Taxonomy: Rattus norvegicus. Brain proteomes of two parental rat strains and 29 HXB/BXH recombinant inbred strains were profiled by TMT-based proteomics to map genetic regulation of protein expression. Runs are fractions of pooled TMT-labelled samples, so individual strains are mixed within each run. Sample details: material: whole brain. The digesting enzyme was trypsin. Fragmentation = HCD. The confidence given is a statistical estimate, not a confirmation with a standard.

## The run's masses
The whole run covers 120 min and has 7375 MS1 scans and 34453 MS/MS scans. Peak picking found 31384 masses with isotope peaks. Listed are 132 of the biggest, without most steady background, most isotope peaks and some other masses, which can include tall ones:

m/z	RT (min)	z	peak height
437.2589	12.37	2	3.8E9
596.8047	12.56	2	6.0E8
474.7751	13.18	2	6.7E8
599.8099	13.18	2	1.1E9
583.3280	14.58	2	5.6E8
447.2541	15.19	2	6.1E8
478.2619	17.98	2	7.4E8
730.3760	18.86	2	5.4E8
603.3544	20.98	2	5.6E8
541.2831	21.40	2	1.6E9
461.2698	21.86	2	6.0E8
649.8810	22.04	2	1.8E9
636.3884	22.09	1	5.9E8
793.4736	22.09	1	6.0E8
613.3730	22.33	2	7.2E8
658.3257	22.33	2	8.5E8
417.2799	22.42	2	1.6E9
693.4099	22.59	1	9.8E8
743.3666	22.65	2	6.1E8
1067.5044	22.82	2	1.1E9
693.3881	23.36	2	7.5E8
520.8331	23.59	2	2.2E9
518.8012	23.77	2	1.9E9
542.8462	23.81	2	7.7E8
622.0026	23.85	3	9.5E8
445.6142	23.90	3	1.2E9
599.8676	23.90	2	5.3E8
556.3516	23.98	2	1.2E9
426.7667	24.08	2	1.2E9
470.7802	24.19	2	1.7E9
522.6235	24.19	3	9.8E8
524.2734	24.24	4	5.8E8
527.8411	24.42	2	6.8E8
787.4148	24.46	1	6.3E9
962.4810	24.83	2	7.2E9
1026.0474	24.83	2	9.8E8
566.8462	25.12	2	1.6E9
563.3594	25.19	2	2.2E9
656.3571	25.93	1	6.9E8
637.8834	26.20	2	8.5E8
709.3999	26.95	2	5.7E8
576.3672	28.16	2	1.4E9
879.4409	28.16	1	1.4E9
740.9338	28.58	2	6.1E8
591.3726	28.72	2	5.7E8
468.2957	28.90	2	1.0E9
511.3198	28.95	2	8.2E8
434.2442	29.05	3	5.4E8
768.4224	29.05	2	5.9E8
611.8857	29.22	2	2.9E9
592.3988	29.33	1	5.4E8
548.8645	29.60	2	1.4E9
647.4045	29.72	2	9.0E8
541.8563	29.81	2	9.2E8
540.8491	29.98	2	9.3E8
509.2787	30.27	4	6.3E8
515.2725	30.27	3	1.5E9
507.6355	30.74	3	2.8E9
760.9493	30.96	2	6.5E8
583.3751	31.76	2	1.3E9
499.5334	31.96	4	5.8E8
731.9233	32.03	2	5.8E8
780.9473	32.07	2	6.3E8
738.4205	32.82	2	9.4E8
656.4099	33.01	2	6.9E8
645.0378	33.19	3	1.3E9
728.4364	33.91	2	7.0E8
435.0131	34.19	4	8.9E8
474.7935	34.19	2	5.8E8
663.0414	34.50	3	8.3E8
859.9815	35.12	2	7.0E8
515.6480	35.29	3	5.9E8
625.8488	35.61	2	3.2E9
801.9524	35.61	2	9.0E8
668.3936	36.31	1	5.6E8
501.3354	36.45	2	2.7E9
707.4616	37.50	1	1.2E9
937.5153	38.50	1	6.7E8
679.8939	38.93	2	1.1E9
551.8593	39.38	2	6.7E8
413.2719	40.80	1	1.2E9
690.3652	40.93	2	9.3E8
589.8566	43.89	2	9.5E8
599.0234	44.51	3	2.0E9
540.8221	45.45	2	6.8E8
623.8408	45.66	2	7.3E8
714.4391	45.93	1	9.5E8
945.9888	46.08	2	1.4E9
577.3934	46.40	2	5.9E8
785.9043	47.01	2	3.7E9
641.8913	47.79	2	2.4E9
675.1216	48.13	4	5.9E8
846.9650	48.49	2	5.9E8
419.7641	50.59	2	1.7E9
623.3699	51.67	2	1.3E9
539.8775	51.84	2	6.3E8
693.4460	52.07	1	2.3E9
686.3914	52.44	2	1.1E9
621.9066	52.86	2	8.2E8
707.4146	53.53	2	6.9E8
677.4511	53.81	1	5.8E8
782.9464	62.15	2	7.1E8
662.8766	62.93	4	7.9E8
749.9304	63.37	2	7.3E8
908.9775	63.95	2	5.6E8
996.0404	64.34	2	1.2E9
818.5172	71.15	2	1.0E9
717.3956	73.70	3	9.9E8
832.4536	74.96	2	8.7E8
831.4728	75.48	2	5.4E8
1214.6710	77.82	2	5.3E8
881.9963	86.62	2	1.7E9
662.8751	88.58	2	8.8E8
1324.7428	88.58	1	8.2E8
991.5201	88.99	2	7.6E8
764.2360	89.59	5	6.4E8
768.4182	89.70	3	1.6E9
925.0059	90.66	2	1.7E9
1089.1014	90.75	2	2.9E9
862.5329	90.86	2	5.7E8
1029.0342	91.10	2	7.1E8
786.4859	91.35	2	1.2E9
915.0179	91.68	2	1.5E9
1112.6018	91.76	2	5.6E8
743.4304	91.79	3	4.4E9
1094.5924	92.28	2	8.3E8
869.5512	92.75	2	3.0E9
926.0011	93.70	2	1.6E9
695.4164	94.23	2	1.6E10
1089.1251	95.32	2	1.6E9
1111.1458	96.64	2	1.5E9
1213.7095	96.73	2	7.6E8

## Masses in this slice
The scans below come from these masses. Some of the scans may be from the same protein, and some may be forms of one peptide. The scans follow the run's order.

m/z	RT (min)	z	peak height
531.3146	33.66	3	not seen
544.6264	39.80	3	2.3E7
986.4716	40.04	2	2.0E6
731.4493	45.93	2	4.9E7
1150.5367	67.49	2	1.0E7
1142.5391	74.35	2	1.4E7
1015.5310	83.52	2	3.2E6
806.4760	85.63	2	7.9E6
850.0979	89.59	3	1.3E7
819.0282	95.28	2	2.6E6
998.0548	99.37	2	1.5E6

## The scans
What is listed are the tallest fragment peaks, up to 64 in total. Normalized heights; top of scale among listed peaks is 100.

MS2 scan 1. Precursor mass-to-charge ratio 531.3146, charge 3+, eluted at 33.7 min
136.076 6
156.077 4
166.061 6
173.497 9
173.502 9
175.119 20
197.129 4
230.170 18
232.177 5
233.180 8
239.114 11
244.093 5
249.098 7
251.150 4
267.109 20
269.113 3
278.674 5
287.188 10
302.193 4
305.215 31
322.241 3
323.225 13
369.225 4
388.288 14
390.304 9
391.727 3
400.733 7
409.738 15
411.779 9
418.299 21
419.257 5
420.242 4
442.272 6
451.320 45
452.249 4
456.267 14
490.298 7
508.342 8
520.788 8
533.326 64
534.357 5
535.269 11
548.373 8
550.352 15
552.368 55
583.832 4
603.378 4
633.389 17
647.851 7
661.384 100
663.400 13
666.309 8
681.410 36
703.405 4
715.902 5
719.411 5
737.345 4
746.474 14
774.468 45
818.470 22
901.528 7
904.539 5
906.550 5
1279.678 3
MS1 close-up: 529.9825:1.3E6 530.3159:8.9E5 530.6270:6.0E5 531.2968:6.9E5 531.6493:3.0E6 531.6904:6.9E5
Best hit: (tmtpro)-LDQIHETK(tmtpro)
P(correct): 99%
Alternative assignments: none found
Assignments:
y1 +K(tmtpro) 451.32
y2 +T 552.37
y3 +E 681.41
y4 +H 818.47
y4^2 409.74
b1 +(tmtpro)-L 418.30
b2 +D 533.33
b3 +Q 661.38
b4 +I 774.47
b5^2 +H 456.27
b6^2 +E 520.79
y2-H2O 534.36
y3-H2O 663.40
y4-H2O^2 400.73
a1 390.30
a3 633.39
a4 746.47
internal HE-CO 239.11
internal DQ 244.09
internal HE-H2O 249.10
internal IH 251.15
internal HE 267.11
intact tag 305.22

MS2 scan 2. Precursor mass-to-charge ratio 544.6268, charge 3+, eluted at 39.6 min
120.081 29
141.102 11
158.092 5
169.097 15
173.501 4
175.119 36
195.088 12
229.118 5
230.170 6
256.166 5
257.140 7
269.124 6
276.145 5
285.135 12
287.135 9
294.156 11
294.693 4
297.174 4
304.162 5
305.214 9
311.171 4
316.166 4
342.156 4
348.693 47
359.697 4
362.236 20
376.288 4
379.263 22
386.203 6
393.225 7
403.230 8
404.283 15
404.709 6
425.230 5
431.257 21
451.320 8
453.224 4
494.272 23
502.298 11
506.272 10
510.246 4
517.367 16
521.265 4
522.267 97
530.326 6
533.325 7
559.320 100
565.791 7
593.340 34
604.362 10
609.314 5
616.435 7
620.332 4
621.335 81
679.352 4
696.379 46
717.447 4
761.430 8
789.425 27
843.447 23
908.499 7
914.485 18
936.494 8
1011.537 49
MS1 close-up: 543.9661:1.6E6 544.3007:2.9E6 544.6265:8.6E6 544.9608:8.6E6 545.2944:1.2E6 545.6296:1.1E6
Best hit: (tmtpro)-GC(cam)VPAFHGVVER
P(correct): 99%
Alternative assignments: none found
Assignments:
y1 +R 175.12
y2 +E 304.16
y3 +V 403.23
y4 +V 502.30
y5 +G 559.32
y6 +H 696.38
y6^2 348.69
y7 +F 843.45
y8 +A 914.49
y9 +P 1011.54
y9^2 506.27
b1 +(tmtpro)-G 362.24
b2 +C(cam) 522.27
b3 +V 621.34
b5 +PA 789.43
b6 +F 936.49
b8^2 +HG 565.79
y1-NH3 158.09
y2-NH3 287.14
y3-NH3 386.20
y6-NH3 679.35
a2 494.27
a3 593.34
a5 761.43
a6 908.50
internal PA-CO 141.10
internal PA 169.10
internal HG 195.09
internal VE 229.12
internal GVV 256.17
internal FH-CO 257.14
internal FH 285.14
internal HGV 294.16
internal PAF 316.17
internal FHG 342.16
internal HGVV 393.23
internal PAFH 453.22
internal PAFHG 510.25
internal PAFHGV 609.31
F immonium 120.08
intact tag 305.21

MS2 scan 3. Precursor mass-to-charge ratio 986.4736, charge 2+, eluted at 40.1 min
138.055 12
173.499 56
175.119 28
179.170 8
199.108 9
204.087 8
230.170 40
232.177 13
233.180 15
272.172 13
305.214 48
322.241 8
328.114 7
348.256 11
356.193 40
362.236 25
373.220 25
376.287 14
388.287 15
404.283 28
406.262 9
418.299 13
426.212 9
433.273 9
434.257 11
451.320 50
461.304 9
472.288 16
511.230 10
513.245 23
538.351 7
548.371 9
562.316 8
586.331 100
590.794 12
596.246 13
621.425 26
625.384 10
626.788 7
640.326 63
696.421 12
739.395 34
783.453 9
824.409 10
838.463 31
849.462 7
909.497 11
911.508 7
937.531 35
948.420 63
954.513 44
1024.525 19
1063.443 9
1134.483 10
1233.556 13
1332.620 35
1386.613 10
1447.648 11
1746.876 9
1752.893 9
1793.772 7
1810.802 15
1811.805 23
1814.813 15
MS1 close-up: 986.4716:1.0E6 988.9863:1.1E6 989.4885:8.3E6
Best hit: (tmtpro)-GYDVVADC(cam)SDNVPTR
P(correct): 99%
Alternative assignments: none found
Assignments:
y1 +R 175.12
y3 +PT 373.22
y4 +V 472.29
y5 +N 586.33
y8 +C(cam)SD 948.42
y9 +D 1063.44
y10 +A 1134.48
y11 +V 1233.56
y12 +V 1332.62
y13 +D 1447.65
b1 +(tmtpro)-G 362.24
b3 +YD 640.33
b4 +V 739.40
b5 +V 838.46
b6 +A 909.50
b7 +D 1024.53
b10 +C(cam)SD 1386.61
y3-NH3 356.19
internal PT 199.11
intact tag 305.21

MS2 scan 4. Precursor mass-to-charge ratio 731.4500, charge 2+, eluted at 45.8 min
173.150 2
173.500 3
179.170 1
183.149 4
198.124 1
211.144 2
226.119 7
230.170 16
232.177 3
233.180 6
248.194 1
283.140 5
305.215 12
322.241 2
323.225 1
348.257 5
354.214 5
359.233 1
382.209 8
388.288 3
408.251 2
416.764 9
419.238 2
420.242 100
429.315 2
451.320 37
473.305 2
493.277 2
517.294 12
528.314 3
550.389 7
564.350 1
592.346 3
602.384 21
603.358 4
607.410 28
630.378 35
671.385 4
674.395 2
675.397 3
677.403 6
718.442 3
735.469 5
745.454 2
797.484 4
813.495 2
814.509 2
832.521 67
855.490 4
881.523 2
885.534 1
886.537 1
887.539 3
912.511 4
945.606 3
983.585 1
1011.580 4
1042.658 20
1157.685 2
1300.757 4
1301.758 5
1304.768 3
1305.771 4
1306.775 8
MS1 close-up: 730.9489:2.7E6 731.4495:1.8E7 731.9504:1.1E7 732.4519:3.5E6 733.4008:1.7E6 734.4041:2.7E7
Best hit: (tmtpro)-DPLPQGVK(tmtpro)
P(correct): 99%
Alternative assignments: none found
Assignments:
y1 +K(tmtpro) 451.32
y2 +V 550.39
y3 +G 607.41
y4 +Q 735.47
y5 +P 832.52
y5^2 416.76
y6 +L 945.61
y6^2 473.31
y7 +P 1042.66
b1 +(tmtpro)-D 420.24
b2 +P 517.29
b3 +L 630.38
b5 +PQ 855.49
b6 +G 912.51
b7 +V 1011.58
y4-NH3 718.44
y5-NH3^2 408.25
a3 602.38
a7 983.59
internal PL-CO 183.15
internal PQ-CO 198.12
internal PL 211.14
internal PQ 226.12
internal PQG 283.14
internal PQGV 382.21
internal PLPQG 493.28
internal PLPQGV 592.35
intact tag 305.22

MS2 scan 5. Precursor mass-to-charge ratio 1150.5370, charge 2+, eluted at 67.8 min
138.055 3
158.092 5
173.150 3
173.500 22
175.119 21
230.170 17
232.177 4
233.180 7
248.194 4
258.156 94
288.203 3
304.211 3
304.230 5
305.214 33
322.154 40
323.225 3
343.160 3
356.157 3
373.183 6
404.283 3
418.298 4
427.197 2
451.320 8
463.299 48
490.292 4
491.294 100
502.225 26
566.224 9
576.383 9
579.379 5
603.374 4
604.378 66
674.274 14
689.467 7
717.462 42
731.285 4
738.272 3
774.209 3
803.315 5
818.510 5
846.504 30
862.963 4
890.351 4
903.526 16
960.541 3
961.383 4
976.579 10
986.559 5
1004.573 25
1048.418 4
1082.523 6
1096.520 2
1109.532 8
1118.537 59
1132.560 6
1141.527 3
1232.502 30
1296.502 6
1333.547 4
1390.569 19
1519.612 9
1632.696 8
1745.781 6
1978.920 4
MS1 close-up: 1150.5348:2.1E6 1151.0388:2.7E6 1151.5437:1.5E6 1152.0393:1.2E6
Best hit: (tmtpro)-WLLEGTPSSASEGDEDM(ox)R
P(correct): 99%
Alternative assignments: none found
Assignments:
y1 +R 175.12
y2 +M(ox) 322.15
y4 +ED 566.22
y6 +GD 738.27
y12 1296.50
b1 +(tmtpro)-W 491.29
b2 +L 604.38
b3 +L 717.46
b4 +E 846.50
b5 +G 903.53
b6 +T 1004.57
b16 1978.92
y1-NH3 158.09
y2-CH4SO 258.16
y3-CH4SO 373.18
y4-CH4SO 502.23
y6-CH4SO 674.27
y7-CH4SO 803.32
y8-CH4SO 890.35
y9-CH4SO 961.38
y10-CH4SO 1048.42
y12-CH4SO 1232.50
y13-CH4SO 1333.55
y14-CH4SO 1390.57
y15-CH4SO 1519.61
y16-CH4SO 1632.70
y17-CH4SO 1745.78
b6-H2O 986.56
a1 463.30
a2 576.38
a3 689.47
a4 818.51
a6 976.58
parent-CH4SO^2 1118.54
parent-H2O^2 1141.53
internal GTPS 343.16
intact tag 305.21

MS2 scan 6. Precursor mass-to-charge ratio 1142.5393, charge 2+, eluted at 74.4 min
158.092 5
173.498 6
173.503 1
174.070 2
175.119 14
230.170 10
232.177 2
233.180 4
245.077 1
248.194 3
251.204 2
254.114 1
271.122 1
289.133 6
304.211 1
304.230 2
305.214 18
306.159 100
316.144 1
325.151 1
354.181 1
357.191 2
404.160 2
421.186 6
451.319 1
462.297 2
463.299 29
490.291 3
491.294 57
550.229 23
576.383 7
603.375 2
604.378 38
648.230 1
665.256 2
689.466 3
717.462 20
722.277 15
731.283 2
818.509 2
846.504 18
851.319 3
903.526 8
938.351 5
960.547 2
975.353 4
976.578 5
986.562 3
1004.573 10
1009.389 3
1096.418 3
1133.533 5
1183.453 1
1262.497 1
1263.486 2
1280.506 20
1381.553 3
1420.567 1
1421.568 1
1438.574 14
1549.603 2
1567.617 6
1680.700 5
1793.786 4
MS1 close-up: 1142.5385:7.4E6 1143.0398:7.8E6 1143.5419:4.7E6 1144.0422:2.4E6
Against scan 5, the neutral mass is about 16.00 Da lighter. The peaks in common include scan 5's b1, b2, b3, b4, b5, b6 and y1. Moved by the same mass: that scan's y2 to 306.16, y4 to 550.23, y6 to 722.28, y12 to 1280.51.
Best hit: (tmtpro)-WLLEGTPSSASEGDEDMR
P(correct): 99%
Alternative assignments: none found
Assignments:
y1 +R 175.12
y2 +M 306.16
y3 +D 421.19
y4 +E 550.23
y5 +D 665.26
y6 +G 722.28
y7 +E 851.32
y8 +S 938.35
y9 +A 1009.39
y10 +S 1096.42
y11 +S 1183.45
y12 +P 1280.51
y13 +T 1381.55
y14 +G 1438.57
y15 +E 1567.62
y16 +L 1680.70
y17 +L 1793.79
b1 +(tmtpro)-W 491.29
b2 +L 604.38
b3 +L 717.46
b4 +E 846.50
b5 +G 903.53
b6 +T 1004.57
y1-NH3 158.09
y2-NH3 289.13
y3-NH3 404.16
y5-NH3 648.23
y12-H2O 1262.50
y12-NH3 1263.49
y14-H2O 1420.57
y15-H2O 1549.60
b6-H2O 986.56
a1 463.30
a2 576.38
a3 689.47
a4 818.51
a6 976.58
parent-H2O^2 1133.53
internal DE 245.08
intact tag 305.21
y14-H2O iso1 1421.57

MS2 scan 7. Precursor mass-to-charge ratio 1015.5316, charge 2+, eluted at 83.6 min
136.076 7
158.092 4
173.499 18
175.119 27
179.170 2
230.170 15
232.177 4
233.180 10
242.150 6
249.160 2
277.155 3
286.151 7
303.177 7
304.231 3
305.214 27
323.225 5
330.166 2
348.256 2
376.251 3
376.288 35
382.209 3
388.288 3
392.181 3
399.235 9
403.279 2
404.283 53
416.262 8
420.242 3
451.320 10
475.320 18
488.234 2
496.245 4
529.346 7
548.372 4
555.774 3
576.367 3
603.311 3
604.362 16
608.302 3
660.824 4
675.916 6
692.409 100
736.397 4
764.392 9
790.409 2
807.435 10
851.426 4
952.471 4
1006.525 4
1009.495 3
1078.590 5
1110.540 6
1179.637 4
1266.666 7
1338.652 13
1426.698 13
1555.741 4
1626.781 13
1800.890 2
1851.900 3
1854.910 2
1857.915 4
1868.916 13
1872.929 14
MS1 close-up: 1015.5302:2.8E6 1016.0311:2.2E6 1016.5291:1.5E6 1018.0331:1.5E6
Best hit: (tmtpro)-VAEC(cam)STGTLDYILQR
P(correct): 99%
Alternative assignments: none found
Assignments:
y1 +R 175.12
y2 +Q 303.18
y3 +L 416.26
y4 +I 529.35
y5 +Y 692.41
y6 +D 807.44
y9 +GTL 1078.59
y10 +T 1179.64
y11 +S 1266.67
y12 +C(cam) 1426.70
y13 +E 1555.74
y14 +A 1626.78
b1 +(tmtpro)-V 404.28
b2 +A 475.32
b3 +E 604.36
b4 +C(cam) 764.39
b5 +S 851.43
b6 +T 952.47
b7 +G 1009.50
b8 +T 1110.54
b10 +LD 1338.65
y1-NH3 158.09
y2-NH3 286.15
y3-NH3 399.24
y6-NH3 790.41
a1 376.29
a3 576.37
a4 736.40
parent-H2O^2 1006.53
internal LQ 242.15
internal YI-CO 249.16
internal YI 277.16
internal TLD 330.17
internal LDY 392.18
Y immonium 136.08
intact tag 305.21

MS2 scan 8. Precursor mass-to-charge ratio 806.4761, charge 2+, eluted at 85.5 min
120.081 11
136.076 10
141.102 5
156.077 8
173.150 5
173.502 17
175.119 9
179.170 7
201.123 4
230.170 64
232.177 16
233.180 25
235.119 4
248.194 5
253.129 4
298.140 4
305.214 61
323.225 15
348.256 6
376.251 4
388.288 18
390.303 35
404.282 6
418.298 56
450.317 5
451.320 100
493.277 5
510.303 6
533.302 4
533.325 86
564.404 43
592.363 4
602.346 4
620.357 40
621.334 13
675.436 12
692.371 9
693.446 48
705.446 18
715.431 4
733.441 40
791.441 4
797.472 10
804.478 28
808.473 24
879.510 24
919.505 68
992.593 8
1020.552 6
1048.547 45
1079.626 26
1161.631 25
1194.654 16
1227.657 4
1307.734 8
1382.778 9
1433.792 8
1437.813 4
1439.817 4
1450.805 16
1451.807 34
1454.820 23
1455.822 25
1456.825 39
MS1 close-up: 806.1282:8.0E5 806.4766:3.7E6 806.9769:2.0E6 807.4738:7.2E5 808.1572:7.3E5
Best hit: (tmtpro)-LDSLADELK(tmtpro)
P(correct): 99%
Alternative assignments: none found
Assignments:
y1 +K(tmtpro) 451.32
y2 +L 564.40
y3 +E 693.45
y4 +D 808.47
y5 +A 879.51
y6 +L 992.59
y7 +S 1079.63
y8 +D 1194.65
b1 +(tmtpro)-L 418.30
b2 +D 533.33
b3 +S 620.36
b4 +L 733.44
b5 +A 804.48
b6 +D 919.51
b7 +E 1048.55
b8 +L 1161.63
y3-H2O 675.44
y4-NH3 791.44
b3-H2O 602.35
b4-H2O 715.43
a1 390.30
a3 592.36
a4 705.45
a7 1020.55
parent-H2O^2 797.47
internal SL 201.12
intact tag 305.21

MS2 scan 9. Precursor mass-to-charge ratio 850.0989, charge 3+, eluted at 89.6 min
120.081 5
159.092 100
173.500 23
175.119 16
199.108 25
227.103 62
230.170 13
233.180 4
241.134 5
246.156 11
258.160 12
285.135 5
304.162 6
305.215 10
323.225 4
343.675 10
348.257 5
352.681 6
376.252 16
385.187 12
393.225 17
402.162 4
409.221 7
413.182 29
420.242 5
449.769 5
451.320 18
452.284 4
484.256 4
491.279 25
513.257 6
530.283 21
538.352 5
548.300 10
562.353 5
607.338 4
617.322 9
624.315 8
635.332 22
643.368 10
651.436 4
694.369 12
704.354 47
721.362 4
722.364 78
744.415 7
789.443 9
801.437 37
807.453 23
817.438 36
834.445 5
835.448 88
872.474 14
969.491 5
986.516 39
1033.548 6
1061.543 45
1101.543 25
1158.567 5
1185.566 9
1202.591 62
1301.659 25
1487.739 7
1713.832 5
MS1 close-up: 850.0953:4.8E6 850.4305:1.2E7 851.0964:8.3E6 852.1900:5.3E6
Best hit: (tmtpro)-ADGSSLPEWVTDNAGTLHFAR
P(correct): 99%
Alternative assignments: none found
Assignments:
y1 +R 175.12
y2 +A 246.16
y3 +F 393.23
y4 +H 530.28
y5 +L 643.37
y6 +T 744.42
y7 +G 801.44
y8 +A 872.47
y9 +N 986.52
y10 +D 1101.54
y11 +T 1202.59
y12 +V 1301.66
y13 +W 1487.74
y15 +PE 1713.83
b1 +(tmtpro)-A 376.25
b2 +D 491.28
b3 +G 548.30
b4 +S 635.33
b5 +S 722.36
b6 +L 835.45
b8 +PE 1061.54
y4-NH3 513.26
y9-NH3 969.49
y11-NH3 1185.57
b4-H2O 617.32
b5-H2O 704.35
b6-H2O 817.44
a1 348.26
a4 607.34
a5 694.37
a6 807.45
a8 1033.55
internal PE-CO 199.11
internal PE 227.10
internal HF 285.14
internal TDNA 402.16
internal GTLH 409.22
internal PEW 413.18
F immonium 120.08
W immonium 159.09
intact tag 305.22

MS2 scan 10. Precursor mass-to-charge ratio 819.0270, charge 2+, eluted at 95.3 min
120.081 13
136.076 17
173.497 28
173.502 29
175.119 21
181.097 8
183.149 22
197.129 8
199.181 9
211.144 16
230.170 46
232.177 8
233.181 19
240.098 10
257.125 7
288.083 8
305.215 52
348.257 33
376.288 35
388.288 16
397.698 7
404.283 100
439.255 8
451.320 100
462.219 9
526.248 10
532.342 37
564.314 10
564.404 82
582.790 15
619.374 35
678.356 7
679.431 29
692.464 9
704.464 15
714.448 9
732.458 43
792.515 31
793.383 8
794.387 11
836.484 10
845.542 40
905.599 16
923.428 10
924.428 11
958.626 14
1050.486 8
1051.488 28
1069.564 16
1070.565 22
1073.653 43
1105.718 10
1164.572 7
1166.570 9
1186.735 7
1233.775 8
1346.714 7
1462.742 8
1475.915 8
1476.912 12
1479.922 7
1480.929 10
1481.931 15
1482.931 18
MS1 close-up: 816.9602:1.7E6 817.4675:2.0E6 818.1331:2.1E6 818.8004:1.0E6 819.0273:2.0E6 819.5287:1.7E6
Best hit: (tmtpro)-VQSLILDLK(tmtpro)
P(correct): 99%
Alternative assignments: none found
Assignments:
y1 +K(tmtpro) 451.32
y2 +L 564.40
y3 +D 679.43
y4 +L 792.52
y5 +I 905.60
y7 +SL 1105.72
y8 +Q 1233.78
b1 +(tmtpro)-V 404.28
b2 +Q 532.34
b3 +S 619.37
b4 +L 732.46
b5 +I 845.54
b6 +L 958.63
b7 +D 1073.65
b8 +L 1186.74
b4-H2O 714.45
a1 376.29
a4 704.46
intact tag 305.22

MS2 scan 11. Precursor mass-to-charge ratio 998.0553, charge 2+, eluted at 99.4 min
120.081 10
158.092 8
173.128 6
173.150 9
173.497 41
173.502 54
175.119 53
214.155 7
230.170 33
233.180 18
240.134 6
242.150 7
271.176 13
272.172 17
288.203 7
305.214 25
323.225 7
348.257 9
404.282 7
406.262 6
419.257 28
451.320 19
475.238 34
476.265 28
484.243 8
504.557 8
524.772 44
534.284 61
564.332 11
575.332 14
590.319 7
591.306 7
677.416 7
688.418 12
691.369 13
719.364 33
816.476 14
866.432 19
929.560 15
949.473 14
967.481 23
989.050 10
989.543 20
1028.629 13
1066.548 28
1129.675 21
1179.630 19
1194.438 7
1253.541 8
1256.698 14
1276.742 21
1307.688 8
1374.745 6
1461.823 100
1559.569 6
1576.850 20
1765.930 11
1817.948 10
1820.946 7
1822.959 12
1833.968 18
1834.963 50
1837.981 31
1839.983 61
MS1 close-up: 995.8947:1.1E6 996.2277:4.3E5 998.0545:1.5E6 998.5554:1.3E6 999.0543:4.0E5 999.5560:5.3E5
Best hit: (tmtpro)-NDGQFTVIQLVGMLR
P(correct): 99%
Alternative assignments: none found
Assignments:
y1 +R 175.12
y2 +L 288.20
y4 +GM 476.27
y5 +V 575.33
y6 +L 688.42
y7 +Q 816.48
y8 +I 929.56
y9 +V 1028.63
y10 +T 1129.68
y11 +F 1276.74
y13 +GQ 1461.82
b1 +(tmtpro)-N 419.26
b2 +D 534.28
b3 +G 591.31
b4 +Q 719.36
b5 +F 866.43
b6 +T 967.48
b7 +V 1066.55
b8 +I 1179.63
b9 +Q 1307.69
y1-NH3 158.09
y2-NH3 271.18
b6-H2O 949.47
a4 691.37
parent-H2O^2 989.05
parent-NH3^2 989.54
internal IQ-CO 214.16
internal IQ 242.15
F immonium 120.08
intact tag 305.21

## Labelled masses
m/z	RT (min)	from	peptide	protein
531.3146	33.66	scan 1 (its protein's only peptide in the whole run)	(tmtpro)-LDQIHETK(tmtpro)	Rabl3 (rests on one peptide)
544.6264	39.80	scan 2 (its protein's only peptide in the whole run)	(tmtpro)-GC(cam)VPAFHGVVER	Itpka (rests on one peptide)
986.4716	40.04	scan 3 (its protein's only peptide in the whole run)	(tmtpro)-GYDVVADC(cam)SDNVPTR	Mocs3 (rests on one peptide)
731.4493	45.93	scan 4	(tmtpro)-DPLPQGVK(tmtpro)	Palm
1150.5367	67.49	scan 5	(tmtpro)-WLLEGTPSSASEGDEDM(ox)R	Palm
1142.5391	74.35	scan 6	(tmtpro)-WLLEGTPSSASEGDEDMR	Palm
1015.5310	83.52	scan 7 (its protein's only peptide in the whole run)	(tmtpro)-VAEC(cam)STGTLDYILQR	Fto (rests on one peptide)
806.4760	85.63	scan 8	(tmtpro)-LDSLADELK(tmtpro)	Sacs
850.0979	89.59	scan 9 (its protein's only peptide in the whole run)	(tmtpro)-ADGSSLPEWVTDNAGTLHFAR	Ptk7 (rests on one peptide)
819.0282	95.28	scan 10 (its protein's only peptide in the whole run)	(tmtpro)-VQSLILDLK(tmtpro)	Ubr2 (rests on one peptide)
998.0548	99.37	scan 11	(tmtpro)-NDGQFTVIQLVGMLR	Ephb2 (or a close relative)

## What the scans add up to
- Scans 4, 5 and 6: 2 peptides of Paralemmin-1 (Palm, Q920Q0). These scans cover residues 54-71 and 196-203 of its 383 residues.